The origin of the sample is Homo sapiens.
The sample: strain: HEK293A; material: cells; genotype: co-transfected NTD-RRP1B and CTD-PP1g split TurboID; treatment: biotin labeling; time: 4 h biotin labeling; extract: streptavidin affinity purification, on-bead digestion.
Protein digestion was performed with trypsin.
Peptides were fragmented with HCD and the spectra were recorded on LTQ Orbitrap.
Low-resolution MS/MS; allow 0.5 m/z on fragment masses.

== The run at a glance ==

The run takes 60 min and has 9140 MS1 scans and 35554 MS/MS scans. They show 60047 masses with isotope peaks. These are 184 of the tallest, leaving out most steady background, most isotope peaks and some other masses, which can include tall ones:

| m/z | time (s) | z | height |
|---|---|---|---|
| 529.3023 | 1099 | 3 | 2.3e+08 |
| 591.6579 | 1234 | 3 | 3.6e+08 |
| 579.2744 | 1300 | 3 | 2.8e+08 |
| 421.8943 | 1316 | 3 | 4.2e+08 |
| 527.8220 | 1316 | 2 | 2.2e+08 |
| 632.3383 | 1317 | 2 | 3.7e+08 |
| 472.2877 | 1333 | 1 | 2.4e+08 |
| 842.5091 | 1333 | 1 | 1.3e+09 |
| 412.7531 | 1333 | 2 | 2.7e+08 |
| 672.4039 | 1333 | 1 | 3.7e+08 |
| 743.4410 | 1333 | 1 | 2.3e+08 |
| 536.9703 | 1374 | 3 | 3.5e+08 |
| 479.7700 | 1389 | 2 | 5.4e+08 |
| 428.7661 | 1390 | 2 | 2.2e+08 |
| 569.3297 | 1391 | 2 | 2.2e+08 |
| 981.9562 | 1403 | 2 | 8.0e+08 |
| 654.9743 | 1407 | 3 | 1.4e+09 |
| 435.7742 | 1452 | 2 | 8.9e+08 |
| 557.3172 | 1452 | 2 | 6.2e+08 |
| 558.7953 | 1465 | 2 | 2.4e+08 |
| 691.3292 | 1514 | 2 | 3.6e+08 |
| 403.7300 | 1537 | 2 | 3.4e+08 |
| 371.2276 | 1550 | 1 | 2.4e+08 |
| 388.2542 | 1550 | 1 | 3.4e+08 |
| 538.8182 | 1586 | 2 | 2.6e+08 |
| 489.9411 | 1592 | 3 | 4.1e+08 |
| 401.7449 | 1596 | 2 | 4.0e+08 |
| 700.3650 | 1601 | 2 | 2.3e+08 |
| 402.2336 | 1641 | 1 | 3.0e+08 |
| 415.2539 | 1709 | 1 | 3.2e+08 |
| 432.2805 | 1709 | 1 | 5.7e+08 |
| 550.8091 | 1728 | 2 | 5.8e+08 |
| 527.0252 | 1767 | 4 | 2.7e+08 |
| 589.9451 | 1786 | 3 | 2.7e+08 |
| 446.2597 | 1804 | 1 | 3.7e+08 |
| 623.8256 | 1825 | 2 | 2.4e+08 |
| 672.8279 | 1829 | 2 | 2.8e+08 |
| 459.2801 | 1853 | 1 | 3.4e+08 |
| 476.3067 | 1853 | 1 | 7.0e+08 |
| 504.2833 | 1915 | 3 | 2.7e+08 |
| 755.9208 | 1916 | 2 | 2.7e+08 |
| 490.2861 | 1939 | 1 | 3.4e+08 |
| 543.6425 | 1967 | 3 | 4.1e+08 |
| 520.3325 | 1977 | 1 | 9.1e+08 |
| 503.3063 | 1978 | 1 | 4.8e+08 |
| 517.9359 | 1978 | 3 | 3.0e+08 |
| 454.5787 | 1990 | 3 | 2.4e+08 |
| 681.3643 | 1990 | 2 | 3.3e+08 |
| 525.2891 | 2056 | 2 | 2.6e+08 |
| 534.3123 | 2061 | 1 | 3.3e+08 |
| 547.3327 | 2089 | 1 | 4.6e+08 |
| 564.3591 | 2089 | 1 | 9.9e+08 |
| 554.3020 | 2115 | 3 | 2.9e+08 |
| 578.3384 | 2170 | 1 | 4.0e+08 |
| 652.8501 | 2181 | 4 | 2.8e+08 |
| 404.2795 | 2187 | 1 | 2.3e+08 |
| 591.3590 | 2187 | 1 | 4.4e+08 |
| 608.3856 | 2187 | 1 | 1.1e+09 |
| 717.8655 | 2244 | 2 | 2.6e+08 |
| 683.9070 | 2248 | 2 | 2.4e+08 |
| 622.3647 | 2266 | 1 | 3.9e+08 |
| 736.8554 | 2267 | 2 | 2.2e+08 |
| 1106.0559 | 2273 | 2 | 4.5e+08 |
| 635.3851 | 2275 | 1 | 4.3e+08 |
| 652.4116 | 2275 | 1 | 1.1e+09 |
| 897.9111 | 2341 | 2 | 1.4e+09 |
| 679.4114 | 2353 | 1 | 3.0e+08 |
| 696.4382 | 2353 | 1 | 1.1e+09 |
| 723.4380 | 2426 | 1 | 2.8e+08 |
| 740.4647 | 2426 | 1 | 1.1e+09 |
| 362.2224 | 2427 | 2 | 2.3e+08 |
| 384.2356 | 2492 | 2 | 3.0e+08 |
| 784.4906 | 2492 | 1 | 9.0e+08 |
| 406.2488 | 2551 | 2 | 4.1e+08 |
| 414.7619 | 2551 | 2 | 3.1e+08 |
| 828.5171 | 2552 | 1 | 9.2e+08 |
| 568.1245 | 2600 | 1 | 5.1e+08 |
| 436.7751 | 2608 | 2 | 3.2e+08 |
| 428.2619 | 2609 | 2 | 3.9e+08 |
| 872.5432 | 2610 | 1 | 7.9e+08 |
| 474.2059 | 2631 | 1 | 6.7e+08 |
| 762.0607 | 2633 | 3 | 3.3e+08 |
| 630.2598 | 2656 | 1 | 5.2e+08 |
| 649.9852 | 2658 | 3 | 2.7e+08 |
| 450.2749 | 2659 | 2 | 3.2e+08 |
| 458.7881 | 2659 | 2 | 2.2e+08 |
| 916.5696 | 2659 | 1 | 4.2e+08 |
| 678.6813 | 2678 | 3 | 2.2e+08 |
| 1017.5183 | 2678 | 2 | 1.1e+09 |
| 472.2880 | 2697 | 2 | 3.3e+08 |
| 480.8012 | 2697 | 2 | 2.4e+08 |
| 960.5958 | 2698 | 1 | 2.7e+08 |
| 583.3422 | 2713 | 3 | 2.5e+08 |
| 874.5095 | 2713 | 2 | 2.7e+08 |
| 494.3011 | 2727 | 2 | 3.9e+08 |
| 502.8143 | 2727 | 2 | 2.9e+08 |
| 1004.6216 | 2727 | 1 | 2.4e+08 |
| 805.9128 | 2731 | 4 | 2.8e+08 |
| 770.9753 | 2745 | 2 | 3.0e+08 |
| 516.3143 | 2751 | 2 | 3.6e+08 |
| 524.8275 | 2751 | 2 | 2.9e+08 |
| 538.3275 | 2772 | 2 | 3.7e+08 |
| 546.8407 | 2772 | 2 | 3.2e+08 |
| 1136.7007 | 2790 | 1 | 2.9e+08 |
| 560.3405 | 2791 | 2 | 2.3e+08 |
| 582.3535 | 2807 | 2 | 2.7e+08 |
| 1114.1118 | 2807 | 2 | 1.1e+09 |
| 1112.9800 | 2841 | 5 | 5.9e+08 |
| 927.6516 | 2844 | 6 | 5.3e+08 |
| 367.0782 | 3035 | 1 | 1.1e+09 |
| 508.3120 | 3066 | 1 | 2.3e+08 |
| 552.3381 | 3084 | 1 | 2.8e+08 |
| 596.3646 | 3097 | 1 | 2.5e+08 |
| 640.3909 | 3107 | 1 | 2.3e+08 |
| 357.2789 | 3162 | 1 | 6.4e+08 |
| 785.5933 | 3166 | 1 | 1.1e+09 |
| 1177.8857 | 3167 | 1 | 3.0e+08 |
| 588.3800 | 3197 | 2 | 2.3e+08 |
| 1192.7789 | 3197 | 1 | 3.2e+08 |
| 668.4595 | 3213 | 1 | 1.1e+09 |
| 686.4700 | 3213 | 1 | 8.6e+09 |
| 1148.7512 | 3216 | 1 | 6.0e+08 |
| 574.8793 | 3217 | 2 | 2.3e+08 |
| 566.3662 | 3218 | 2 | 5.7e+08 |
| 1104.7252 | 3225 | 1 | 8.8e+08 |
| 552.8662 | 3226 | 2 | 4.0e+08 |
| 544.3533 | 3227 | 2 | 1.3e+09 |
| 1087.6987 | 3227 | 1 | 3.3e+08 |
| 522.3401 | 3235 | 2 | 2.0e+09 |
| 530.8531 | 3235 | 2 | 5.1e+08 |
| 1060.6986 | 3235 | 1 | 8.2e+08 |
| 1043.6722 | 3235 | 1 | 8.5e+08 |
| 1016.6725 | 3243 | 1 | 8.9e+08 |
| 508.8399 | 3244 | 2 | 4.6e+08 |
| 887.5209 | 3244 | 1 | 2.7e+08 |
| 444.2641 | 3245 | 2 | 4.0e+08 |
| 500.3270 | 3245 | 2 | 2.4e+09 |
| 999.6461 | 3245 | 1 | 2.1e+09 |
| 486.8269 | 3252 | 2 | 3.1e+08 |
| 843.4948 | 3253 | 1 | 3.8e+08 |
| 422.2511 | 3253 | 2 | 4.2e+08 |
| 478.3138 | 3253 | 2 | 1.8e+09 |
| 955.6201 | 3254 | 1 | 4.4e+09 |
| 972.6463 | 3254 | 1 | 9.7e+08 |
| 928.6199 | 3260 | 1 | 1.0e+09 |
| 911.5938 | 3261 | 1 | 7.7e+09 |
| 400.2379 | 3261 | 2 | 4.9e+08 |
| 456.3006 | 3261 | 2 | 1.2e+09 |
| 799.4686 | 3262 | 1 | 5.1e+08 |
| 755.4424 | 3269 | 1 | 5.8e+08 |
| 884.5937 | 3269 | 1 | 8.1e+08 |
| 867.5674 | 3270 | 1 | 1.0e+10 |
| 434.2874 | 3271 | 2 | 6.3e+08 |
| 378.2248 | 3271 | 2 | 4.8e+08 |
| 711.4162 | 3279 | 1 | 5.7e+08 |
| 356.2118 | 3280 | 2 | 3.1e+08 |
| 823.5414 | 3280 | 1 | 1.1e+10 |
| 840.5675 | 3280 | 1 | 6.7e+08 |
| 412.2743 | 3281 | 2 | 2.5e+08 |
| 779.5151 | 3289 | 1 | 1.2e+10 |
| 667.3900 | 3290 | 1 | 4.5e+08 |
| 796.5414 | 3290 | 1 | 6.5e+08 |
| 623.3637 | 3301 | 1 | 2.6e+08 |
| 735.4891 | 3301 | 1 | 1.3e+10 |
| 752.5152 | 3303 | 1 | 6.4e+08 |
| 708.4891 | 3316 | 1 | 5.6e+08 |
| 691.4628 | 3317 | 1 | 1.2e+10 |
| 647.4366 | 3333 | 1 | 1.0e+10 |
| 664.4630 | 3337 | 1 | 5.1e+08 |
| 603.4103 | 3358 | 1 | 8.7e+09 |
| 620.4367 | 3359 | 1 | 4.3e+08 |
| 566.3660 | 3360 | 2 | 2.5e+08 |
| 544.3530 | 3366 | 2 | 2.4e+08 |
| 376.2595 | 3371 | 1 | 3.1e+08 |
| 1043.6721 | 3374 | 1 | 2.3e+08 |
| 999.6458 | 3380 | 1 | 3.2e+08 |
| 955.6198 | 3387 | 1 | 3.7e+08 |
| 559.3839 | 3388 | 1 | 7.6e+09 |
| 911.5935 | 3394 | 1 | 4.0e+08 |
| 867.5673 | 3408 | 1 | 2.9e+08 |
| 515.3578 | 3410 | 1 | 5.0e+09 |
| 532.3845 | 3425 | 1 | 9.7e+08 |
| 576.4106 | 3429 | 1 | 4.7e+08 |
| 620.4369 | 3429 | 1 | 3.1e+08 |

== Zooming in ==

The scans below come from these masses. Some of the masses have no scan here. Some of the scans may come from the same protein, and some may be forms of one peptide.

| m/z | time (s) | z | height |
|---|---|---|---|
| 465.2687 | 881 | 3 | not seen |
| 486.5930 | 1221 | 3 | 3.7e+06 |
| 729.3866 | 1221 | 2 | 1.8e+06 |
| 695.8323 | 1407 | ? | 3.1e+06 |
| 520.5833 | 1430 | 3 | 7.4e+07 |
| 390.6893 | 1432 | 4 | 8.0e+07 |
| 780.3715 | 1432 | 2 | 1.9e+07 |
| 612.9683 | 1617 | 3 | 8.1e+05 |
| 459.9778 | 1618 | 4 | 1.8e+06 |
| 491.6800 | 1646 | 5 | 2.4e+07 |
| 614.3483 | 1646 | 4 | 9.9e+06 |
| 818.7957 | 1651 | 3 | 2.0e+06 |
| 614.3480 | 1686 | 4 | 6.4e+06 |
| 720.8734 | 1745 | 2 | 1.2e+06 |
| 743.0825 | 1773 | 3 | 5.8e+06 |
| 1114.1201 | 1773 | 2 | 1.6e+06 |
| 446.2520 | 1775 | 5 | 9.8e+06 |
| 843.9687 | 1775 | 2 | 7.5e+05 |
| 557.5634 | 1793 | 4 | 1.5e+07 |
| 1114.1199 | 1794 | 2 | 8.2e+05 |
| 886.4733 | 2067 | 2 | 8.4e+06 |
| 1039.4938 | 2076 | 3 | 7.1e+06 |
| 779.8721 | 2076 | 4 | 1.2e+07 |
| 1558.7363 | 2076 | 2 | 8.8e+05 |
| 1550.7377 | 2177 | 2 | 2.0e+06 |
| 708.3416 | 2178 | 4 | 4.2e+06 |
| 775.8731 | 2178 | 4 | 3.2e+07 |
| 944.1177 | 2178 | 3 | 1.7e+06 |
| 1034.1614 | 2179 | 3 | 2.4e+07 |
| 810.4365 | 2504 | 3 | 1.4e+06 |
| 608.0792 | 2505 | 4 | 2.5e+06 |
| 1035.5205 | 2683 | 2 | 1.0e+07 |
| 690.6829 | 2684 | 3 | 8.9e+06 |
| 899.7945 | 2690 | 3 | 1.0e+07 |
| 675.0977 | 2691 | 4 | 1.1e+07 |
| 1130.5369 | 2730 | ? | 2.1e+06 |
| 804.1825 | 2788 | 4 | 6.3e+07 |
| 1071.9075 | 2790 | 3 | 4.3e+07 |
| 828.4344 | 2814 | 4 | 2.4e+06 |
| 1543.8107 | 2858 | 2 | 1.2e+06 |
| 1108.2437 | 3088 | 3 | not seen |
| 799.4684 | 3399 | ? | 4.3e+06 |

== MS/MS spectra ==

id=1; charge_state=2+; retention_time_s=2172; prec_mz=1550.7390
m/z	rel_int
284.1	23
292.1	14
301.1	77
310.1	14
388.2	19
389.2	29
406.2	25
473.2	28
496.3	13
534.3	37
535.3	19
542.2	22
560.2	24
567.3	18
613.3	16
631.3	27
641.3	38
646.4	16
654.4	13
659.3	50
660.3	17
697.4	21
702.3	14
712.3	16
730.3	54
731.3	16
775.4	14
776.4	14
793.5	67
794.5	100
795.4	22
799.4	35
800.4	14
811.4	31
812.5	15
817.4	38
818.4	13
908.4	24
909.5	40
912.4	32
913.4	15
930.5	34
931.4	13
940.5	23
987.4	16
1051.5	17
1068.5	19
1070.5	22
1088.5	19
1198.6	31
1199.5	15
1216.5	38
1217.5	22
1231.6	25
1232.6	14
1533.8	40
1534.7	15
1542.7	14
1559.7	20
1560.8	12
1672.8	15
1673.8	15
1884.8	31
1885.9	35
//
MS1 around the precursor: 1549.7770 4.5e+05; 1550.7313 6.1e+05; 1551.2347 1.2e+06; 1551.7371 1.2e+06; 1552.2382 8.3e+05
Assignment: YHGDSVASLGTQPDLGSALYQENYKQMK
Confidence: confident, 99%
From: Methylcrotonoyl-CoA carboxylase beta chain, mitochondrial (MCCC2, Q9HCC0)
Explained peaks: y3+ (406.2), y4+ (534.3), y5+ (697.4), y6+ (811.4), y7+ (940.5), y8+ (1068.5), y9+ (1231.6), y13+ (1559.7), y14+ (1672.8), y16+ (1884.8), b2+ (301.1), b4+ (473.2), b5+ (560.2), b6+ (659.3), b7+ (730.3), b8+ (817.4), b9+ (930.5), b10+ (987.4), b11+ (1088.5), b12+ (1216.5), y3-H2O+ (388.2), y3-NH3+ (389.2), y6-H2O+ (793.5), y8-NH3+ (1051.5), b2-NH3+ (284.1), b5-H2O+ (542.2), b6-H2O+ (641.3), b7-H2O+ (712.3), b8-H2O+ (799.4), b9-H2O+ (912.4), b11-H2O+ (1070.5), b12-H2O+ (1198.6), a6+ (631.3), a7+ (702.3), b6+ 13C (660.3), b7+ 13C (731.3), b8-H2O+ 13C (800.4), y6+ 13C (812.5), b8+ 13C (818.4), b9-H2O+ 13C (913.4), b9+ 13C (931.4), b12+ 13C (1217.5), y9+ 13C (1232.6), y13+ 13C (1560.8), y14+ 13C (1673.8), y16+ 13C (1885.9)

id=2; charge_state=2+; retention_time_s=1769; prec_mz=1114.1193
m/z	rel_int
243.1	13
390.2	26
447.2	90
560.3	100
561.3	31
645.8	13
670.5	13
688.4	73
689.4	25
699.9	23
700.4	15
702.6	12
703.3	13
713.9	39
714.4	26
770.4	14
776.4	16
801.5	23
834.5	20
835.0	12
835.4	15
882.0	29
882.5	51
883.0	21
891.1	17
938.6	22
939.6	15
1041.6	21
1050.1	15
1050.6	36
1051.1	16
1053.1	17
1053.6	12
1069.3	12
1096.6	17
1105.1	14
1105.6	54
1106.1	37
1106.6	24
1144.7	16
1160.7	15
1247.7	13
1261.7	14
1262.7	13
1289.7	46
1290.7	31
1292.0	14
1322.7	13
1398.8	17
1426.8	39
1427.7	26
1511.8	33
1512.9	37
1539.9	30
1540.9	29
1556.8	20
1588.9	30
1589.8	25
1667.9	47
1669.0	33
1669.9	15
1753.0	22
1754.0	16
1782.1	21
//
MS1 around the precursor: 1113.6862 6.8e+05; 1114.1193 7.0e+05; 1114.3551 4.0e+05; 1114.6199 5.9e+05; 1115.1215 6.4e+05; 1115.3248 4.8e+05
Assignment: ALVNQLHERVEHIKLGGGEK
Confidence: confident, 99%
From: Methylcrotonoyl-CoA carboxylase beta chain, mitochondrial (MCCC2, Q9HCC0)
Explained peaks: y4+ (390.2), y5+ (447.2), y6+ (560.3), y7+ (688.4), y8+ (801.5), y9+ (938.6), y12+ (1322.7), y14+ (1588.9), b7+ (776.4), b10+ (1160.7), b11+ (1289.7), b12+ (1426.8), b12++ (713.9), b13+ (1539.9), b14+ (1667.9), b14++ (834.5), b15++ (891.1), y7-H2O+ (670.5), y10-NH3+ (1050.6), a11+ (1261.7), a12+ (1398.8), a15+ (1753.0), parent-H2O++ (1105.6), parent-NH3++ (1106.1), y6+ 13C (561.3), y7+ 13C (689.4), y9+ 13C (939.6), b11+ 13C (1290.7), b12+ 13C (1427.7), b13+ 13C (1540.9), y14+ 13C (1589.8), b14+ 13C (1669.0)

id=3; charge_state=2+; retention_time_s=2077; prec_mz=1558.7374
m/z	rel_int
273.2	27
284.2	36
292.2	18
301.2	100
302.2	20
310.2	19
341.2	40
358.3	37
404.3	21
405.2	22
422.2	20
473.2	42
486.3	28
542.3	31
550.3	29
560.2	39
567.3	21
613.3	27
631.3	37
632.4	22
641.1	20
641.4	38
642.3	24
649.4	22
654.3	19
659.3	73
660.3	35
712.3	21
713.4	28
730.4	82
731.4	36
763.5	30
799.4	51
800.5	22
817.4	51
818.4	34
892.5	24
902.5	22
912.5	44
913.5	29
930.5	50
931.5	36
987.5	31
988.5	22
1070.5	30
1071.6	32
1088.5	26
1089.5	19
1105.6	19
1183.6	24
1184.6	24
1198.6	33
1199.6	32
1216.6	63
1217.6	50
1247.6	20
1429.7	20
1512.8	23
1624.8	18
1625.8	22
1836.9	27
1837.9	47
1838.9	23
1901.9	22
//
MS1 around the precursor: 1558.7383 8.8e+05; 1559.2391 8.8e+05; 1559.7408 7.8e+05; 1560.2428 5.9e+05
Against scan 1, the neutral mass is about 16.00 Da heavier. Recurring here: scan 1's b5+, b6+, b7+, b8+, b9+, b10+, b11+ and b12+. Shifted by that mass: that scan's y3+ to 422.2, y4+ to 550.3, y5+ to 713.4, y9+ to 1247.6.
Assignment: YHGDSVASLGTQPDLGSALYQENYKQM(ox)K
Confidence: confident, 99%
From: Methylcrotonoyl-CoA carboxylase beta chain, mitochondrial (MCCC2, Q9HCC0)
Explained peaks: y3+ (422.2), y4+ (550.3), y5+ (713.4), y9+ (1247.6), b2+ (301.2), b3+ (358.3), b4+ (473.2), b5+ (560.2), b6+ (659.3), b7+ (730.4), b8+ (817.4), b9+ (930.5), b10+ (987.5), b11+ (1088.5), b12+ (1216.6), y3-H2O+ (404.3), y3-NH3+ (405.2), b5-H2O+ (542.3), b6-H2O+ (641.4), b7-H2O+ (712.3), b8-H2O+ (799.4), b9-H2O+ (912.5), b11-H2O+ (1070.5), b12-H2O+ (1198.6), a2+ (273.2), a9+ or y15++ (902.5), b6+ 13C (660.3), b7+ 13C (731.4), b8-H2O+ 13C (800.5), b8+ 13C (818.4), b9-H2O+ 13C (913.5), b9+ 13C (931.5), b10+ 13C (988.5), b11+ 13C (1089.5), b12-H2O+ 13C (1199.6), b12+ 13C (1217.6)

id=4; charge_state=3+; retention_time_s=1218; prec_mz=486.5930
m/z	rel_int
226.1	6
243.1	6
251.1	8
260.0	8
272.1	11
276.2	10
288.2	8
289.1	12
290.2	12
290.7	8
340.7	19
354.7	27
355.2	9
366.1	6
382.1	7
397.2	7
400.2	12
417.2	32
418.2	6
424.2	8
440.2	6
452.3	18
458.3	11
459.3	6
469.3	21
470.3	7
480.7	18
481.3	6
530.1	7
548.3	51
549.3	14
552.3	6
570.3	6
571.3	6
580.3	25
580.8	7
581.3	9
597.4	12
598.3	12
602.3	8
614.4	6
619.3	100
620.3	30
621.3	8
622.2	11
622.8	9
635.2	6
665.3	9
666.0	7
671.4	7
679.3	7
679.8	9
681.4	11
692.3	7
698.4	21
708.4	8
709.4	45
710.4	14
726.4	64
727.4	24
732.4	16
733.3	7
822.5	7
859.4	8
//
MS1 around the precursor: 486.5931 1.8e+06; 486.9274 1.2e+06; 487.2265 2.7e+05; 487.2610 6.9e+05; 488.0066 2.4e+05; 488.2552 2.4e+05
Assignment: QLRAQEIAMQNR
Confidence: confident, 99%
From: Methylcrotonoyl-CoA carboxylase beta chain, mitochondrial (MCCC2, Q9HCC0)
Explained peaks: y2+ (289.1), y3+ (417.2), y4+ (548.3), y5+ (619.3), y6+ (732.4), y11++ (665.3), b4+ (469.3), b5+ (597.4), b6+ (726.4), y2-NH3+ (272.1), y3-NH3+ (400.2), y5-NH3+ (602.3), b5-NH3+ (580.3), b6-H2O+ (708.4), b6-H2O++ (354.7), b7-NH3+ (822.5), parent-H2O+++ (480.7), y3+ 13C (418.2), b4+ 13C (470.3), y4+ 13C (549.3), y5+ 13C (620.3), b6+ 13C (727.4), y6+ 13C (733.3)

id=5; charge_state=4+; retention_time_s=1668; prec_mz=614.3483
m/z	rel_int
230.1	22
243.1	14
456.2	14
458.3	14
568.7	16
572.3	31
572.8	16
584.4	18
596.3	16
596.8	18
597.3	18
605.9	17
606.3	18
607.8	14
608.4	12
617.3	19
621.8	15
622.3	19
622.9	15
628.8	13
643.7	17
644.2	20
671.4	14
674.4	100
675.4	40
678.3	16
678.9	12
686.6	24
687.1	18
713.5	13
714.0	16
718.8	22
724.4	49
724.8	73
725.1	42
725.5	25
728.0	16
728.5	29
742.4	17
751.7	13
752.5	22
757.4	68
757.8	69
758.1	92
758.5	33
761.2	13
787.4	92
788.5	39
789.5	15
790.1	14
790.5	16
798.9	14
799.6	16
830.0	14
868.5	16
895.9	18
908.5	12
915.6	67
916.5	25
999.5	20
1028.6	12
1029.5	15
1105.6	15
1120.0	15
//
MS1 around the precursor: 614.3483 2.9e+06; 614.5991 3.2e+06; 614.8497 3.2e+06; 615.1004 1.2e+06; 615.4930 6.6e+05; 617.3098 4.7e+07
Compared with scan 2, the neutral mass is about 227.14 Da heavier. The peaks in common include that scan's b12++. Shifted by that mass: scan 2's y4+ to 617.3 (y6+ here), y5+ to 674.4 (y7+ here), y6+ to 787.4 (y8+ here), y7+ to 915.6 (y9+ here), y8+ to 1028.6 (y10+ here).
Assignment: ALVNQLHERVEHIKLGGGEKAR
Confidence: confident, 99%
From: Methylcrotonoyl-CoA carboxylase beta chain, mitochondrial (MCCC2, Q9HCC0)
Explained peaks: y6+ (617.3), y7+ (674.4), y8+ (787.4), y9+ (915.6), y10+ (1028.6), y16++ (908.5), y16+++ (606.3), y18++ (1029.5), y18+++ (686.6), y19+++ (724.8), y20+++ (757.8), b12++ (714.0), b20++ (1105.6), b6-NH3+ (622.3), y7+ 13C (675.4), y8+ 13C (788.5), y9+ 13C (916.5)

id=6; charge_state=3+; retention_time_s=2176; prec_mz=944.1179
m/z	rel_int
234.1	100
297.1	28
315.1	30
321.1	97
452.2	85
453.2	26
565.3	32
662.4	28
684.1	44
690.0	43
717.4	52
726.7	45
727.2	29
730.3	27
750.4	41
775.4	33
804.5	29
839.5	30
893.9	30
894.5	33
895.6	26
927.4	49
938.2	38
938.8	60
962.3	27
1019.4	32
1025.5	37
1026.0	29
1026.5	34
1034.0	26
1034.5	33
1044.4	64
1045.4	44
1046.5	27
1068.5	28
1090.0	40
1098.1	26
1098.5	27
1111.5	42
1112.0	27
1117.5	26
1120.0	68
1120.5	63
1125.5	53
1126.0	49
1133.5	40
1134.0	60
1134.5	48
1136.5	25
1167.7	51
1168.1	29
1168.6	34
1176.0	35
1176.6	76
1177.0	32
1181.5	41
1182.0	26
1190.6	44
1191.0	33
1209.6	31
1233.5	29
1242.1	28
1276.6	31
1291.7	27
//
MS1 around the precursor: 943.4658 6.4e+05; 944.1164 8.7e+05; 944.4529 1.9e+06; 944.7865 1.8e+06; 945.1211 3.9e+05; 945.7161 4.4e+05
Assignment: QADVFPDRDHFGRTFYNQAIMSSK
Confidence: fairly confident, 90%
From: Methylcrotonoyl-CoA carboxylase beta chain, mitochondrial (MCCC2, Q9HCC0)
Explained peaks: y2+ (234.1), y3+ (321.1), y4+ (452.2), y5+ (565.3), y15++ (893.9), y21+++ (839.5), b3+ (315.1), b9+ (1044.4), b10+ (1181.5), b17++ (1034.5), b18++ (1098.1), b19++ (1134.0), b3-H2O+ (297.1), parent-H2O+++ (938.2), y4+ 13C (453.2), b9+ 13C (1045.4)

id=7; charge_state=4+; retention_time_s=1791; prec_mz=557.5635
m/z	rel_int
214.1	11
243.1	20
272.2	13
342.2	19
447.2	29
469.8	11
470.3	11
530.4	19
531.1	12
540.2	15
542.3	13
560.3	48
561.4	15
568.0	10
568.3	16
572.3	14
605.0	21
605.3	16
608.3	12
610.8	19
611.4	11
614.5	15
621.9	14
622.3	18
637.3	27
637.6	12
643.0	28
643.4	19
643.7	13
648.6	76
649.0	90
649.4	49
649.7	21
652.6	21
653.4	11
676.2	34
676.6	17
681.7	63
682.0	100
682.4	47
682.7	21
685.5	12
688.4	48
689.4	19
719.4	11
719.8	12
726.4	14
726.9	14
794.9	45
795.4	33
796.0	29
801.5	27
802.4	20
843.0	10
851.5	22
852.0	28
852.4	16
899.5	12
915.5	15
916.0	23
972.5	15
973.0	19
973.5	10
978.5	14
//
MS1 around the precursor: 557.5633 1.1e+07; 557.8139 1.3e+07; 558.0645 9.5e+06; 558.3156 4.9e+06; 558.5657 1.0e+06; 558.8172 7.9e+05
The same neutral mass as scan 2, in a different charge state and at about the same time. Shared peaks include scan 2's y5+, y6+, y7+ and y8+.
Assignment: ALVNQLHERVEHIKLGGGEK
Confidence: confident, 99%
From: Methylcrotonoyl-CoA carboxylase beta chain, mitochondrial (MCCC2, Q9HCC0)
Explained peaks: y5+ (447.2), y6+ (560.3), y7+ (688.4), y8+ (801.5), y13++ (726.4), y14++ (794.9), y15++ (851.5), y16++ (915.5), y17++ (972.5), y17+++ (649.0), y18+++ (682.0), y6-H2O+ (542.3), b6-NH3+ (622.3), y6+ 13C (561.4), y7+ 13C (689.4)

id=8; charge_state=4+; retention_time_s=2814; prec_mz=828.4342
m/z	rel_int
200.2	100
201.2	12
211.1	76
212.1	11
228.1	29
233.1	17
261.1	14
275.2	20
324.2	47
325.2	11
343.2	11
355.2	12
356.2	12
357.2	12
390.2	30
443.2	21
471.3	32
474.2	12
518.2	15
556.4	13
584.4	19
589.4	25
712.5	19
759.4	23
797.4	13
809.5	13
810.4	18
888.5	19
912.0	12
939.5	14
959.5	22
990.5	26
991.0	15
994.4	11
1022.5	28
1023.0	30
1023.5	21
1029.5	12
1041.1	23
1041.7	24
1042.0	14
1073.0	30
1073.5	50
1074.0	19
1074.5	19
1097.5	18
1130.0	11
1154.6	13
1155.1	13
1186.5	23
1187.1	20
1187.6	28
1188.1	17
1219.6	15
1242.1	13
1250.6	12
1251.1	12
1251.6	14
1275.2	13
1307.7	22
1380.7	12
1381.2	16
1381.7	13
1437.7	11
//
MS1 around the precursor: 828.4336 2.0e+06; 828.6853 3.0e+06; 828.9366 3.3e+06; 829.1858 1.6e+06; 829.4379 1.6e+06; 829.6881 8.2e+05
Assignment: NIPLLFLQNITGFM(ox)VGREYEAEGIAKDGAK
Confidence: confident, 99%
From: Methylcrotonoyl-CoA carboxylase beta chain, mitochondrial (MCCC2, Q9HCC0)
Explained peaks: y3+ (275.2), y4+ (390.2), y5+ (518.2), y6+ (589.4), y8+ (759.4), y9+ (888.5), y10+ (959.5), y12+ (1251.6), y15++ (797.4), y19++ (1022.5), y20++ (1073.0), y21++ (1130.0), y22++ (1186.5), y23++ (1251.1), y26++ (1437.7), b2+ (228.1), b8+ (939.5), b2-NH3+ (211.1), a2+ or y2-H2O+ (200.2), y13+ or y25++ (1380.7)

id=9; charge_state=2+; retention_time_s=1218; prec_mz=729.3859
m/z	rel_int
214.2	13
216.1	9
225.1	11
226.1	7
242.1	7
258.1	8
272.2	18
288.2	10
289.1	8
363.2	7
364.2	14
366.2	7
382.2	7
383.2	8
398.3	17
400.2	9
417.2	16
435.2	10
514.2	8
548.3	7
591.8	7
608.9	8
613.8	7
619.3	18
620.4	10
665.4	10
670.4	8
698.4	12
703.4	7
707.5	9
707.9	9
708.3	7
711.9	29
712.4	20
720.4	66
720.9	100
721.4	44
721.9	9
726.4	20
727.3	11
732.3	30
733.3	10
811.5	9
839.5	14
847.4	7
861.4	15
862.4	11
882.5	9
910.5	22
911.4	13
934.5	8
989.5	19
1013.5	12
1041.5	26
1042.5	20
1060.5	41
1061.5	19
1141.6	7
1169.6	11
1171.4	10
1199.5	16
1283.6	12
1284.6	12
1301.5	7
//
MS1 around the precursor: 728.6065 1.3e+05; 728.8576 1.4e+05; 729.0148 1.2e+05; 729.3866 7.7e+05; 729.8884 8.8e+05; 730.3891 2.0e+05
Same neutral mass as scan 4, at another charge and at about the same time. Shared peaks include scan 4's b6+, y2+, y3+, y4+, y5+, y6+ and y11++.
Assignment: QLRAQEIAMQNR
Confidence: confident, 99%
From: Methylcrotonoyl-CoA carboxylase beta chain, mitochondrial (MCCC2, Q9HCC0)
Explained peaks: y2+ (289.1), y3+ (417.2), y4+ (548.3), y5+ (619.3), y6+ (732.3), y7+ (861.4), y8+ (989.5), y9+ (1060.5), y10++ (608.9), y11++ (665.4), b2+ (242.1), b3+ (398.3), b6+ (726.4), b7+ (839.5), b8+ (910.5), b9+ (1041.5), b10+ (1169.6), b11+ (1283.6), y2-NH3+ (272.2), y3-NH3+ (400.2), b2-NH3+ (225.1), a2+ (214.2), a6+ (698.4), a7+ (811.5), a8+ (882.5), a9+ (1013.5), a10+ (1141.6), parent-H2O++ (720.9), y5+ 13C (620.4), b6+ 13C (727.3), y6+ 13C (733.3), b8+ 13C (911.4), y9+ 13C (1061.5)

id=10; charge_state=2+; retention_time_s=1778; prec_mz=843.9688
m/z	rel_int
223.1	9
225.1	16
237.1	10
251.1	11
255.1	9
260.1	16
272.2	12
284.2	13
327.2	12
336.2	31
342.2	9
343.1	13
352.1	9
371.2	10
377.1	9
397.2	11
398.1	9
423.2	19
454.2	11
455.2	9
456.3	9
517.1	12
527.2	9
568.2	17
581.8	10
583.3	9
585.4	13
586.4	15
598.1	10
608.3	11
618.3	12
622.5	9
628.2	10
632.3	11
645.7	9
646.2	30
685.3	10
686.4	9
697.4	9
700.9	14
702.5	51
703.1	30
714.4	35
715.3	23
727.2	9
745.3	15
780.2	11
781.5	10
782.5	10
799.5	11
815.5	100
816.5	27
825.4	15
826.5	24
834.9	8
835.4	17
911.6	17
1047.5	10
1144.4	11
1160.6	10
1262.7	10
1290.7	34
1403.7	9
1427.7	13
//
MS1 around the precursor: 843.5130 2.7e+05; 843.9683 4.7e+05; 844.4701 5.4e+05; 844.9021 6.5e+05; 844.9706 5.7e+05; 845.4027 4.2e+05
Assignment: ALVNQ(deam)LHERVEHIK
Confidence: leaning, 65%
Alternatives: ALVN(deam)QLHERVEHIK - doubtful, 35%
Same sequence; the site is what is uncertain.
From: Methylcrotonoyl-CoA carboxylase beta chain, mitochondrial (MCCC2, Q9HCC0)
Explained peaks for the leading candidate: y2+ (260.1), y3+ (397.2), y6+ (781.5), y8+ (1047.5), y9+ (1160.6), y11+ (1403.7), y11++ (702.5), b3+ (284.2), b5+ (527.2), b11+ (1290.7), b11++ (646.2), b12+ (1427.7), b12++ (714.4), y5-NH3+ (608.3), b6-H2O+ (622.5), parent-H2O++ (834.9)

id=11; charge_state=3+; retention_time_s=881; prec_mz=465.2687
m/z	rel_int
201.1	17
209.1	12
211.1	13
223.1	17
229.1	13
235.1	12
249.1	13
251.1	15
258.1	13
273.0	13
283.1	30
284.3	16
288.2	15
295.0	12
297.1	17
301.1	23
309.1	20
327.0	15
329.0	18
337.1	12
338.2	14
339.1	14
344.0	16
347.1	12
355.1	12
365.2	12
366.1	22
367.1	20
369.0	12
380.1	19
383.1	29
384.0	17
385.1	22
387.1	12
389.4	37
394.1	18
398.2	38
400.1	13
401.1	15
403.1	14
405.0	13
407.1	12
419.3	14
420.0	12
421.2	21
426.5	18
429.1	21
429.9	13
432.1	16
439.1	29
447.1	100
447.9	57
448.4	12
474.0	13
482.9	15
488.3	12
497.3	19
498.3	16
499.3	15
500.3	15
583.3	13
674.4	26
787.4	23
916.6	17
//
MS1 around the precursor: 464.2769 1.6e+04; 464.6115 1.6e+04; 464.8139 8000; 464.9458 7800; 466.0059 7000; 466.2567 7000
Assignment: VEHIKLGGGEKAR
Confidence: fairly confident, 90%
From: Methylcrotonoyl-CoA carboxylase beta chain, mitochondrial (MCCC2, Q9HCC0)
Explained peaks: y6++ (309.1), y7+ (674.4), y8+ (787.4), y11++ (583.3), b2+ (229.1), b3+ (366.1), b2-H2O+ (211.1), b7++ or y11+++ (389.4)

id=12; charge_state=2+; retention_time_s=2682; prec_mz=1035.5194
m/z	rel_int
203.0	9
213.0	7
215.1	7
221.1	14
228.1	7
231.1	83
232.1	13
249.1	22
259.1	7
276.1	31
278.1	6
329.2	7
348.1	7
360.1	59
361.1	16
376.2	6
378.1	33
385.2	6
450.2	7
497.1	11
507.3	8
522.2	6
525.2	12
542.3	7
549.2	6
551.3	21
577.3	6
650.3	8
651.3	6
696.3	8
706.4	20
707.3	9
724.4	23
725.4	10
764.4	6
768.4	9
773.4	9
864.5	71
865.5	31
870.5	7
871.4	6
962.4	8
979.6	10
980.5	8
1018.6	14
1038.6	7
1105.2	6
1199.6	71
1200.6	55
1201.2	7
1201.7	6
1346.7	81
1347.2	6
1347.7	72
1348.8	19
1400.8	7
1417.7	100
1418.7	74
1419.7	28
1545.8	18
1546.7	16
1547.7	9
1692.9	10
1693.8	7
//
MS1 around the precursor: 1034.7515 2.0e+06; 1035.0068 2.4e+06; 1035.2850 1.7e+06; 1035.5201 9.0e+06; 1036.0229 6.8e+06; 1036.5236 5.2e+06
Assignment: FTEFKAFYGDTLVTGFAR
Confidence: confident, 99%
From: Methylcrotonoyl-CoA carboxylase beta chain, mitochondrial (MCCC2, Q9HCC0)
Explained peaks: y4+ (450.2), y5+ (551.3), y6+ (650.3), y8+ (864.5), y9+ (979.6), y11+ (1199.6), y12+ (1346.7), y13+ (1417.7), y14+ (1545.8), y14++ (773.4), y15+ (1692.9), b2+ (249.1), b3+ (378.1), b4+ (525.2), b6+ (724.4), y2-H2O+ (228.1), y3-NH3+ (376.2), y10-H2O+ (1018.6), y13-NH3+ (1400.8), y14-H2O++ (764.4), b2-H2O+ (231.1), b3-H2O+ (360.1), b4-H2O+ (507.3), b6-H2O+ (706.4), a2+ (221.1), a4+ (497.1), a6+ (696.3), b3-H2O+ 13C (361.1), b6+ 13C (725.4), y8+ 13C (865.5), y11+ 13C (1200.6), y13+ 13C (1418.7), y14+ 13C (1546.7), y15+ 13C (1693.8)

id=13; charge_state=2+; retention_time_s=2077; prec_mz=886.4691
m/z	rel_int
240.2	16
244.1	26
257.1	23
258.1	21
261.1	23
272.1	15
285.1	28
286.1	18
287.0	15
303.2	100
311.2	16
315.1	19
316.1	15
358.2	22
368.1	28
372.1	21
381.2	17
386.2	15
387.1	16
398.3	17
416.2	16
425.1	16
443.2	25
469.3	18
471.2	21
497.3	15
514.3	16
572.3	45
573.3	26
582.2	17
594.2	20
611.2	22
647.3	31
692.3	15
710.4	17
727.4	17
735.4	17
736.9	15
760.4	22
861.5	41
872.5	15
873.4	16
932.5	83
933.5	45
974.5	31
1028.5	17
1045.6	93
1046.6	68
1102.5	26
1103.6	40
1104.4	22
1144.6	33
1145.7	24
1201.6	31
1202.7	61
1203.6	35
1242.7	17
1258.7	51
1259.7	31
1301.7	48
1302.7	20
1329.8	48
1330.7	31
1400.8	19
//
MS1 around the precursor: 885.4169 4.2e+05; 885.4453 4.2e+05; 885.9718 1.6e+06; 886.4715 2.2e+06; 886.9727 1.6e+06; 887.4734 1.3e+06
Assignment: GGEQAANVLATITKDQR
Confidence: confident, 99%
From: Methylcrotonoyl-CoA carboxylase beta chain, mitochondrial (MCCC2, Q9HCC0)
Explained peaks: y2+ (303.2), y5+ (647.3), y6+ (760.4), y7+ (861.5), y8+ (932.5), y9+ (1045.6), y10+ (1144.6), y11+ (1258.7), y12+ (1329.8), y13+ (1400.8), b3+ (244.1), b4+ (372.1), b5+ (443.2), b6+ (514.3), b8+ (727.4), b15++ (735.4), y2-H2O+ (285.1), b5-H2O+ (425.1), b6-NH3+ (497.3), b7-NH3+ (611.2), b8-NH3+ (710.4), y8+ 13C (933.5), y9+ 13C (1046.6), y10+ 13C (1145.7), y11+ 13C (1259.7), y12+ 13C (1330.7)

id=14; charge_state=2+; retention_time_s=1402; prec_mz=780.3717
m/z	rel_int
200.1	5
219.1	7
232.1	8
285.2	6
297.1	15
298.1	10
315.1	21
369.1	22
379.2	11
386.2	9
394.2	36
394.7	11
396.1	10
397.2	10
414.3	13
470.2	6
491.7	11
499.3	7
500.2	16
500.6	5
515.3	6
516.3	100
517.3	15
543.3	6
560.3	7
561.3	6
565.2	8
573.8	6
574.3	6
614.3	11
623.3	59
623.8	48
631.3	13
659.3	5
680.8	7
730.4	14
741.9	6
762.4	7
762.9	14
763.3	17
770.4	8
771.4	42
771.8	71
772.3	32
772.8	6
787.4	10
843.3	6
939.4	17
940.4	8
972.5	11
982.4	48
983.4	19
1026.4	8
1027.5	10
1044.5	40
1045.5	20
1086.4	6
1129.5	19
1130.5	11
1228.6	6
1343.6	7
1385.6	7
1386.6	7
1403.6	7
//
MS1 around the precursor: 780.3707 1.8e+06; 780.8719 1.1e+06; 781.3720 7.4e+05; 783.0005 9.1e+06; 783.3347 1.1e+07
Assignment: QADVFPDRDHFGR
Confidence: confident, 99%
From: Methylcrotonoyl-CoA carboxylase beta chain, mitochondrial (MCCC2, Q9HCC0)
Explained peaks: y2+ (232.1), y3+ (379.2), y4+ (516.3), y5+ (631.3), y6+ (787.4), y6++ (394.2), y8++ (500.2), y9++ (573.8), y10++ (623.3), y11++ (680.8), b2+ (200.1), b3+ (315.1), b4+ (414.3), b5+ (561.3), b9+ (1044.5), b12+ (1385.6), y4-NH3+ (499.3), y6-NH3+ (770.4), y8-NH3+ (982.4), y9-NH3+ (1129.5), y10-NH3+ (1228.6), y11-NH3+ (1343.6), b3-H2O+ (297.1), b4-H2O+ (396.1), b5-H2O+ (543.3), b9-H2O+ (1026.4), b9-NH3+ (1027.5), a4+ (386.2), y5-NH3+ or y10-H2O++ (614.3), parent-H2O++ (771.8), y4+ 13C (517.3), y8-NH3+ 13C (983.4), b9+ 13C (1045.5), y9-NH3+ 13C (1130.5), b12+ 13C (1386.6)

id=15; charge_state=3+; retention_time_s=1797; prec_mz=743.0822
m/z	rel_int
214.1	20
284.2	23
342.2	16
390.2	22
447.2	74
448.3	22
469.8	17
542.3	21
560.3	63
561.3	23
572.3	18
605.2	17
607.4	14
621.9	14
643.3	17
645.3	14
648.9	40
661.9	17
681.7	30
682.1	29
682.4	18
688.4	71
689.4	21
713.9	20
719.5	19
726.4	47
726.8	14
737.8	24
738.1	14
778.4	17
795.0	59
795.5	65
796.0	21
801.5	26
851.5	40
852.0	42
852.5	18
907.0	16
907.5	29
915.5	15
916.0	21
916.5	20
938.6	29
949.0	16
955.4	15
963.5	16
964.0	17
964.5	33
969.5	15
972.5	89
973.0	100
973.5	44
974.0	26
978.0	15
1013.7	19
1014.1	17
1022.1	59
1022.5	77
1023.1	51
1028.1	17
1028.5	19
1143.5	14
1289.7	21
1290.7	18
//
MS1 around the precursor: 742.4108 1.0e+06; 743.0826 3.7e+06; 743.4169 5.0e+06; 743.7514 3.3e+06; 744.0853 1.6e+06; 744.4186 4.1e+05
Same neutral mass as scan 7, in a different charge state and at about the same time. Shared peaks include that scan's y8+, y13++, y14++, y15++, y16++, y17++, y17+++ and y18+++.
Assignment: ALVNQLHERVEHIKLGGGEK
Confidence: confident, 99%
From: Methylcrotonoyl-CoA carboxylase beta chain, mitochondrial (MCCC2, Q9HCC0)
Explained peaks: y4+ (390.2), y5+ (447.2), y6+ (560.3), y7+ (688.4), y8+ (801.5), y9+ (938.6), y9++ (469.8), y12++ (661.9), y13++ (726.4), y14++ (795.0), y15++ (852.0), y16++ (915.5), y17++ (972.5), y17+++ (648.9), y18++ (1022.5), y18+++ (681.7), y19+++ (719.5), b3+ (284.2), b11+ (1289.7), b11++ (645.3), b12++ (713.9), y6-H2O+ (542.3), y5+ 13C (448.3), y6+ 13C (561.3), y7+ 13C (689.4), b11+ 13C (1290.7)

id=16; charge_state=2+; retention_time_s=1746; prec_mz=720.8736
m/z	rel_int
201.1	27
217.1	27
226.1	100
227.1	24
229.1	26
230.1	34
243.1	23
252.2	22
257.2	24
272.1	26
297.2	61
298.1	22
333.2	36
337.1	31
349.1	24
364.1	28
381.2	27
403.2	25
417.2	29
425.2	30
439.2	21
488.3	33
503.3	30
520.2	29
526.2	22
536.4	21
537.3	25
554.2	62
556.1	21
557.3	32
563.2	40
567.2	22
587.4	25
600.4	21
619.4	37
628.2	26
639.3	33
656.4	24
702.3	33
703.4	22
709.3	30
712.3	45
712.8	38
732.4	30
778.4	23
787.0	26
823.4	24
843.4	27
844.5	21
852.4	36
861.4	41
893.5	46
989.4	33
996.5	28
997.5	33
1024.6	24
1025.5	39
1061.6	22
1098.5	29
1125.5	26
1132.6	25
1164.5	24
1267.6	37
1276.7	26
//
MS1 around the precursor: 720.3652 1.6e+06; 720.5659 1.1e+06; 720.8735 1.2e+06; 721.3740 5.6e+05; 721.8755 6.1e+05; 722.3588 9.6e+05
Relative to scan 4, the neutral mass is about 17.02 Da lighter. The peaks in common include scan 4's y3+, y5+ and y6+. Moved by the same mass: scan 4's b6+ to 709.3.
Assignment: (pyro)-QLRAQEIAMQNR
Confidence: confident, 99%
From: Methylcrotonoyl-CoA carboxylase beta chain, mitochondrial (MCCC2, Q9HCC0)
Explained peaks: y3+ (417.2), y5+ (619.4), y6+ (732.4), y7+ (861.4), y8+ (989.4), b3+ (381.2), b6+ (709.3), b8+ (893.5), b9+ (1024.6), y2-NH3+ (272.1), y7-H2O+ (843.4), b3-NH3+ (364.1), b5-NH3+ (563.2), a9+ (996.5), parent-H2O++ (712.3)

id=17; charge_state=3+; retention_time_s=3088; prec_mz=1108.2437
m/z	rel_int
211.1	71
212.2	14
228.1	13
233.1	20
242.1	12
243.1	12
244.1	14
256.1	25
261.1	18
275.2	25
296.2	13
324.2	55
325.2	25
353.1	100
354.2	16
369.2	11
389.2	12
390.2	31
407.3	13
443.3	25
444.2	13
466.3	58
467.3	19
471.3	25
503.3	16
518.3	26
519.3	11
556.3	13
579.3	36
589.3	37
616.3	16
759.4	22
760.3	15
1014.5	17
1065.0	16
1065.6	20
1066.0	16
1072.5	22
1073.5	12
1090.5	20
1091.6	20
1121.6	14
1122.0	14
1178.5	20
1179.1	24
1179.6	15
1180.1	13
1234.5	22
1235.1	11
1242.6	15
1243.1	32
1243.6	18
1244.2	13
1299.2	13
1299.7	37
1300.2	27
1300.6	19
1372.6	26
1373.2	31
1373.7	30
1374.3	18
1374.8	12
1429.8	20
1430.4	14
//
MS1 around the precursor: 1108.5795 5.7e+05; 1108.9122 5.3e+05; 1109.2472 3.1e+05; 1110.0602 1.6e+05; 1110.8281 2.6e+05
Compared with scan 8, this peptide measures about 12.00 Da heavier. The peaks in common include that scan's y3+, y4+, y5+, y6+ and y8+.
Assignment: (fo)-NIPLLFLQNITGFMVGREYEAEGIAKDGAK
Confidence: fairly confident, 85%
Alternatives: another sequence or form - doubtful, 15%
From: Methylcrotonoyl-CoA carboxylase beta chain, mitochondrial (MCCC2, Q9HCC0)
Explained peaks: y3+ (275.2), y4+ (390.2), y5+ (518.3), y6+ (589.3), y8+ (759.4), y19++ (1014.5), y20++ (1065.0), y21++ (1122.0), y22++ (1179.1), y23++ (1242.6), y24++ (1299.2), y25++ (1372.6), b2+ (256.1), b3+ (353.1), b4+ (466.3), b5+ (579.3), a2+ (228.1), b3+ 13C (354.2), b4+ 13C (467.3), y5+ 13C (519.3)

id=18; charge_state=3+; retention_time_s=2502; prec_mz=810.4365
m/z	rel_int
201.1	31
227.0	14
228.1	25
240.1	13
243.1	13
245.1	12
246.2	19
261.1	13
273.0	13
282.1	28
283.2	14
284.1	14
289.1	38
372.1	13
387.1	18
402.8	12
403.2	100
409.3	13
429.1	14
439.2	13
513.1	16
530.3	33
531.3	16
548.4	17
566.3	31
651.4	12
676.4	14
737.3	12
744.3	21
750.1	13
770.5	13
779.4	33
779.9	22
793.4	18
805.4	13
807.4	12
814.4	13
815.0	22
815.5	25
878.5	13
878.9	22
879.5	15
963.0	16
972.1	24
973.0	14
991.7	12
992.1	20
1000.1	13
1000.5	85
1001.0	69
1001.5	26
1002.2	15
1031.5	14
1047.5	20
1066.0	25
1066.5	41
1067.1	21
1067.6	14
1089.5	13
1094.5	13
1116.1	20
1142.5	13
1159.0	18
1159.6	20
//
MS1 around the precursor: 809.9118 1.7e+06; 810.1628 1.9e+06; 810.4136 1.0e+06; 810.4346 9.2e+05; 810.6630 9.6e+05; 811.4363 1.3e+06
Assignment: ISVMGGEQAANVLATITKDQRAR
Confidence: confident, 99%
From: Methylcrotonoyl-CoA carboxylase beta chain, mitochondrial (MCCC2, Q9HCC0)
Explained peaks: y2+ (246.2), y4+ (530.3), y10+ (1159.6), y14++ (779.4), y15++ (814.4), y16++ (878.9), y19++ (1000.5), y20++ (1066.0), y22++ (1159.0), b2+ (201.1), y2-H2O+ (228.1), b3-H2O+ (282.1), a4+ (403.2), y4+ 13C (531.3)

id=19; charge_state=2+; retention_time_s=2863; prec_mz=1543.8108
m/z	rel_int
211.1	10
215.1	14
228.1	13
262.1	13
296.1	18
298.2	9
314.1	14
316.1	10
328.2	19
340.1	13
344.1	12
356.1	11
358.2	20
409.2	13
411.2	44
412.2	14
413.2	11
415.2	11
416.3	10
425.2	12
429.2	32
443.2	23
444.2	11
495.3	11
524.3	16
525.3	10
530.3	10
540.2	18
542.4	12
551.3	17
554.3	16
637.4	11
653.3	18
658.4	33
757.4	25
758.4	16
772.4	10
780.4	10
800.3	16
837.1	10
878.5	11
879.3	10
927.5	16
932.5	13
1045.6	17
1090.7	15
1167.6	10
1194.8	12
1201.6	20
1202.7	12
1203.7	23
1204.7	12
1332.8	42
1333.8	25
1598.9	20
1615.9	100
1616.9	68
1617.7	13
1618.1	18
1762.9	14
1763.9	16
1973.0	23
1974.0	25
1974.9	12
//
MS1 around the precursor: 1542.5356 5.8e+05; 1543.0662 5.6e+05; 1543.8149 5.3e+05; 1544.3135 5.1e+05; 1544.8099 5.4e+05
Assignment: LDVTIEPSEEPLFPADELYGIVGANLKR selected as M+1
Confidence: confident, 99%
From: Methylcrotonoyl-CoA carboxylase beta chain, mitochondrial (MCCC2, Q9HCC0)
Explained peaks: y3+ (416.3), y4+ (530.3), y6+ (658.4), y7+ (757.4), y9+ (927.5), y10+ (1090.7), y11+ (1203.7), y12+ (1332.8), y15+ (1615.9), y16+ (1762.9), y18+ (1973.0), b3+ (328.2), b4+ (429.2), b5+ (542.4), y15-NH3+ (1598.9), b2-H2O+ (211.1), b4-H2O+ (411.2), b5-H2O+ (524.3), b6-H2O+ (653.3), b4-H2O+ 13C (412.2), y7+ 13C (758.4), y11+ 13C (1204.7), y12+ 13C (1333.8), y15+ 13C (1616.9), y16+ 13C (1763.9), y18+ 13C (1974.0)

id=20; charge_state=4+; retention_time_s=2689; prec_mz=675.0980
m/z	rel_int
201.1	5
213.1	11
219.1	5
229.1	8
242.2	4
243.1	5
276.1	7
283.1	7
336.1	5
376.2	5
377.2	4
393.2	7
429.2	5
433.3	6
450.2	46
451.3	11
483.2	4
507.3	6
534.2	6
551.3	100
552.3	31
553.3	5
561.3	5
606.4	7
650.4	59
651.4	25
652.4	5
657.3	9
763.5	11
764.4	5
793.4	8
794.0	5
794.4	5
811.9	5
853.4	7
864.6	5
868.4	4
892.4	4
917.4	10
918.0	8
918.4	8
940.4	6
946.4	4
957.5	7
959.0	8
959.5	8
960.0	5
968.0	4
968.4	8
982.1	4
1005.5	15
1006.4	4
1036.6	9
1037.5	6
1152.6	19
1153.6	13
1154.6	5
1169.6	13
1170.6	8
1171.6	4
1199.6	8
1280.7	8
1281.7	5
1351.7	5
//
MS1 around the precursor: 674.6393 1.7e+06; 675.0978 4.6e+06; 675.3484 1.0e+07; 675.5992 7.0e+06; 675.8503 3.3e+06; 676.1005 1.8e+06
Relative to scan 12, the neutral mass is about 627.34 Da heavier. Shared peaks include that scan's y4+, y5+, y6+, y8+ and y11+. Moved by the same mass: that scan's b3+ to 1005.5 (b9+ here), b4+ to 1152.6 (b10+ here), b6+ to 1351.7 (b12+ here).
Assignment: IVDGSRFTEFKAFYGDTLVTGFAR
Confidence: confident, 99%
From: Methylcrotonoyl-CoA carboxylase beta chain, mitochondrial (MCCC2, Q9HCC0)
Explained peaks: y3+ (393.2), y4+ (450.2), y5+ (551.3), y5++ (276.1), y6+ (650.4), y7+ (763.5), y8+ (864.6), y10+ (1036.6), y11+ (1199.6), b2+ (213.1), b9+ (1005.5), b10+ (1152.6), b11+ (1280.7), b12+ (1351.7), b16++ (917.4), b17++ (968.0), y2-NH3+ (229.1), y3-NH3+ (376.2), y5-NH3+ (534.2), b17-H2O++ (959.0), y4+ 13C (451.3), y5+ 13C (552.3), y6+ 13C (651.4), b9+ 13C (1006.4), y10+ 13C (1037.5), b10+ 13C (1153.6), b11+ 13C (1281.7)

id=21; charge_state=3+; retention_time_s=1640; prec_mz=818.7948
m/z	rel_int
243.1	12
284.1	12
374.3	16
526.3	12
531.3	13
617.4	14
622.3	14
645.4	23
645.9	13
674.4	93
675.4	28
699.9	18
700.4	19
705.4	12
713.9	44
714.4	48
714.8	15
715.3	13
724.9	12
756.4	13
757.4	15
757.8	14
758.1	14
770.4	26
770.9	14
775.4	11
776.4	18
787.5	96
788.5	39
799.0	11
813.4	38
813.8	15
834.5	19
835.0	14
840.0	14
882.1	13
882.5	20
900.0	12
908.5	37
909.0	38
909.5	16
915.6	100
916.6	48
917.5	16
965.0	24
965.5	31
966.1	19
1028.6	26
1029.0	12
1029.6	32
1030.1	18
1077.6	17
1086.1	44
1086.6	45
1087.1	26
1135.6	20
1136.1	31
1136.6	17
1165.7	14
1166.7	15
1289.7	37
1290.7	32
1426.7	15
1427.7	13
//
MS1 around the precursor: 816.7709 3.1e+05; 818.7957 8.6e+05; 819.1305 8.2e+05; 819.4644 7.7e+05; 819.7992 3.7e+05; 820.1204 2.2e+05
The same neutral mass as scan 5, at another charge and at about the same time. Shared peaks include scan 5's b12++, y6+, y7+, y8+, y9+, y10+, y16++ and y20+++.
Assignment: ALVNQLHERVEHIKLGGGEKAR
Confidence: confident, 99%
From: Methylcrotonoyl-CoA carboxylase beta chain, mitochondrial (MCCC2, Q9HCC0)
Explained peaks: y3+ (374.3), y6+ (617.4), y7+ (674.4), y8+ (787.5), y9+ (915.6), y10+ (1028.6), y11+ (1165.7), y14++ (775.4), y15++ (840.0), y16++ (909.0), y17++ (965.5), y18++ (1029.0), y19++ (1086.1), y20++ (1136.1), y20+++ (757.8), b3+ (284.1), b5+ (526.3), b7+ (776.4), b9++ (531.3), b11+ (1289.7), b11++ (645.4), b12+ (1426.7), b12++ (713.9), b13++ (770.9), b14++ (834.5), b6-NH3+ (622.3), b15-H2O++ (882.1), b12-NH3++ or b12-H2O++ (705.4), y7+ 13C (675.4), y8+ 13C (788.5), y9+ 13C (916.6), b11+ 13C (1290.7), b12+ 13C (1427.7)

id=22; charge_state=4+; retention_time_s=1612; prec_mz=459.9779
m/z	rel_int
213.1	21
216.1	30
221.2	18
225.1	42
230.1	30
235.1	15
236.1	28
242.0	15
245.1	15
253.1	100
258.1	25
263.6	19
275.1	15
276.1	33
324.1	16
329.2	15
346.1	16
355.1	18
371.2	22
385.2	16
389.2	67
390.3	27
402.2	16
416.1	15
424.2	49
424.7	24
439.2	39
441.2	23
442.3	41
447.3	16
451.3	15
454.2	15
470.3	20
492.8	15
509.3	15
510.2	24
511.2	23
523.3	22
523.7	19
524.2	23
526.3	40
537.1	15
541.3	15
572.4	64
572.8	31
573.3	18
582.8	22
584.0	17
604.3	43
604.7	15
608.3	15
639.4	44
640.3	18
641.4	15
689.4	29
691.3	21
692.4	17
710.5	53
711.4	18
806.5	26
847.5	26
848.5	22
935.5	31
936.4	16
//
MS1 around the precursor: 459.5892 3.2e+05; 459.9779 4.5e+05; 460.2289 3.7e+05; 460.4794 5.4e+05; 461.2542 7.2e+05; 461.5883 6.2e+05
Assignment: DHWALDDHHALHLTR
Confidence: confident, 99%
From: Methylcrotonoyl-CoA carboxylase beta chain, mitochondrial (MCCC2, Q9HCC0)
Explained peaks: y2+ (276.1), y3+ (389.2), y4+ (526.3), y4++ (263.6), y5+ (639.4), y6+ (710.5), y7+ (847.5), y7++ (424.2), y8++ (492.8), y10++ (608.3), b2+ (253.1), b3+ (439.2), b4+ (510.2), y3-H2O+ (371.2), y4-NH3+ (509.3), a2+ (225.1), y5+ 13C (640.3), y6+ 13C (711.4)

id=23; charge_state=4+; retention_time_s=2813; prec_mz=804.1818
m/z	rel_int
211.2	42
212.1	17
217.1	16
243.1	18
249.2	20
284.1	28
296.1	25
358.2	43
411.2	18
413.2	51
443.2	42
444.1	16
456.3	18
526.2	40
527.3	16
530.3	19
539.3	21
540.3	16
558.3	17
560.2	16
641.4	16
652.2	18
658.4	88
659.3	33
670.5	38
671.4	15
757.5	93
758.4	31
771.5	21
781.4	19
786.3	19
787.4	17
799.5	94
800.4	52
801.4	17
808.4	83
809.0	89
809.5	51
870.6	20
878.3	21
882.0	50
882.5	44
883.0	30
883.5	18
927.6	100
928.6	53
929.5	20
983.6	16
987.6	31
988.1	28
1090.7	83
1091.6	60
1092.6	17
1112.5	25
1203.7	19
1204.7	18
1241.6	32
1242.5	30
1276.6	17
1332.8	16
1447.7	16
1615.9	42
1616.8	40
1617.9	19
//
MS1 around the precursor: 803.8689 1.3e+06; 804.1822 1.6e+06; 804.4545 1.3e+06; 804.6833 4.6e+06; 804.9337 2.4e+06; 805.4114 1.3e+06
Assignment: KLDVTIEPSEEPLFPADELYGIVGANLKR
Confidence: confident, 99%
From: Methylcrotonoyl-CoA carboxylase beta chain, mitochondrial (MCCC2, Q9HCC0)
Explained peaks: y4+ (530.3), y6+ (658.4), y7+ (757.5), y8+ (870.6), y9+ (927.6), y10+ (1090.7), y11+ (1203.7), y12+ (1332.8), y13+ (1447.7), y15+ (1615.9), y15++ (808.4), y16++ (882.0), b4+ (456.3), b6+ (670.5), b7+ (799.5), b9+ (983.6), b10+ (1112.5), b11+ (1241.6), y6-NH3+ (641.4), b7-H2O+ (781.4), a7+ (771.5), b5-H2O+ or y15+++ (539.3), y6+ 13C (659.3), b6+ 13C (671.4), y7+ 13C (758.4), b7+ 13C (800.4), y9+ 13C (928.6), y10+ 13C (1091.6), y11+ 13C (1204.7), b11+ 13C (1242.5), y15+ 13C (1616.8)

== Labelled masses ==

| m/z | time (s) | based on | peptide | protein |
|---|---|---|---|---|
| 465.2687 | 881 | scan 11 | VEHIKLGGGEKAR | MCCC2 |
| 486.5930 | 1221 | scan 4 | QLRAQEIAMQNR | MCCC2 |
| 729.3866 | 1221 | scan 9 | QLRAQEIAMQNR | MCCC2 |
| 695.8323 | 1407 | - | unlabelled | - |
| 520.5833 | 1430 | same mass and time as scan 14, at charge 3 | QADVFPDRDHFGR | MCCC2 |
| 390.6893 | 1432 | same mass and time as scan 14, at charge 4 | QADVFPDRDHFGR | MCCC2 |
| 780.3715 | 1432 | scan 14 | QADVFPDRDHFGR | MCCC2 |
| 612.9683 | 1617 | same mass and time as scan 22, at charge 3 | DHWALDDHHALHLTR | MCCC2 |
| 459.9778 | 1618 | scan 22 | DHWALDDHHALHLTR | MCCC2 |
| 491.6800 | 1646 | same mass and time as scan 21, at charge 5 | ALVNQLHERVEHIKLGGGEKAR | MCCC2 |
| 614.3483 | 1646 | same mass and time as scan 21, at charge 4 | ALVNQLHERVEHIKLGGGEKAR | MCCC2 |
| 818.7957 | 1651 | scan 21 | ALVNQLHERVEHIKLGGGEKAR | MCCC2 |
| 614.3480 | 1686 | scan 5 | ALVNQLHERVEHIKLGGGEKAR | MCCC2 |
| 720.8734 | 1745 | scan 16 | (pyro)-QLRAQEIAMQNR | MCCC2 |
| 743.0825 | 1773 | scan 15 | ALVNQLHERVEHIKLGGGEK | MCCC2 |
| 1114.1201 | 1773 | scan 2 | ALVNQLHERVEHIKLGGGEK | MCCC2 |
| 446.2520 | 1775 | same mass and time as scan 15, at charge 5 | ALVNQLHERVEHIKLGGGEK | MCCC2 |
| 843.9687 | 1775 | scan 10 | ALVNQ(deam)LHERVEHIK (site uncertain) | MCCC2 |
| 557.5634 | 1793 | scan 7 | ALVNQLHERVEHIKLGGGEK | MCCC2 |
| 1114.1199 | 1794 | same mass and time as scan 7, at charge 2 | ALVNQLHERVEHIKLGGGEK | MCCC2 |
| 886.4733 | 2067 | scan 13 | GGEQAANVLATITKDQR | MCCC2 |
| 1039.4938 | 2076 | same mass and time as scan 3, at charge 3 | YHGDSVASLGTQPDLGSALYQENYKQM(ox)K | MCCC2 |
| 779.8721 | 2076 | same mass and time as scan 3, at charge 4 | YHGDSVASLGTQPDLGSALYQENYKQM(ox)K | MCCC2 |
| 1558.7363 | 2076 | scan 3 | YHGDSVASLGTQPDLGSALYQENYKQM(ox)K | MCCC2 |
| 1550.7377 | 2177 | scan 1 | YHGDSVASLGTQPDLGSALYQENYKQMK | MCCC2 |
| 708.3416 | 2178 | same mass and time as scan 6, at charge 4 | QADVFPDRDHFGRTFYNQAIMSSK | MCCC2 |
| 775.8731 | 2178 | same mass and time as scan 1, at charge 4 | YHGDSVASLGTQPDLGSALYQENYKQMK | MCCC2 |
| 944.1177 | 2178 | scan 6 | QADVFPDRDHFGRTFYNQAIMSSK | MCCC2 |
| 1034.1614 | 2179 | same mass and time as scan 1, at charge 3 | YHGDSVASLGTQPDLGSALYQENYKQMK | MCCC2 |
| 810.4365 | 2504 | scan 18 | ISVMGGEQAANVLATITKDQRAR | MCCC2 |
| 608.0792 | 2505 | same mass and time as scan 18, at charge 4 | ISVMGGEQAANVLATITKDQRAR | MCCC2 |
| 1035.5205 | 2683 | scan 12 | FTEFKAFYGDTLVTGFAR | MCCC2 |
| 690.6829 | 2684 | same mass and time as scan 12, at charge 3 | FTEFKAFYGDTLVTGFAR | MCCC2 |
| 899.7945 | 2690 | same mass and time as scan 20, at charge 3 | IVDGSRFTEFKAFYGDTLVTGFAR | MCCC2 |
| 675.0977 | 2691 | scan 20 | IVDGSRFTEFKAFYGDTLVTGFAR | MCCC2 |
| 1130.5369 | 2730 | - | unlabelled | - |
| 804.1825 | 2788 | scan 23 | KLDVTIEPSEEPLFPADELYGIVGANLKR | MCCC2 |
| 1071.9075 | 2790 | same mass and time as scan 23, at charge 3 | KLDVTIEPSEEPLFPADELYGIVGANLKR | MCCC2 |
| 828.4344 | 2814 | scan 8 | NIPLLFLQNITGFM(ox)VGREYEAEGIAKDGAK | MCCC2 |
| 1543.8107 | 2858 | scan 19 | LDVTIEPSEEPLFPADELYGIVGANLKR selected as M+1 | MCCC2 |
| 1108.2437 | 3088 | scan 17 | (fo)-NIPLLFLQNITGFMVGREYEAEGIAKDGAK | MCCC2 |
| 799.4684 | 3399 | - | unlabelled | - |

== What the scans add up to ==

- Scans 1, 2, 3, 4, 5, 6, 7, 8, 9, 10, 11, 12, 13, 14, 15, 16, 17, 18, 19, 20, 21, 22 and 23: 16 peptides of Methylcrotonoyl-CoA carboxylase beta chain, mitochondrial (MCCC2, Q9HCC0). These scans cover residues 23-72, 153-164, 181-204, 274-288, 299-327, 338-361, 395-424 and 470-492 of its 563 residues.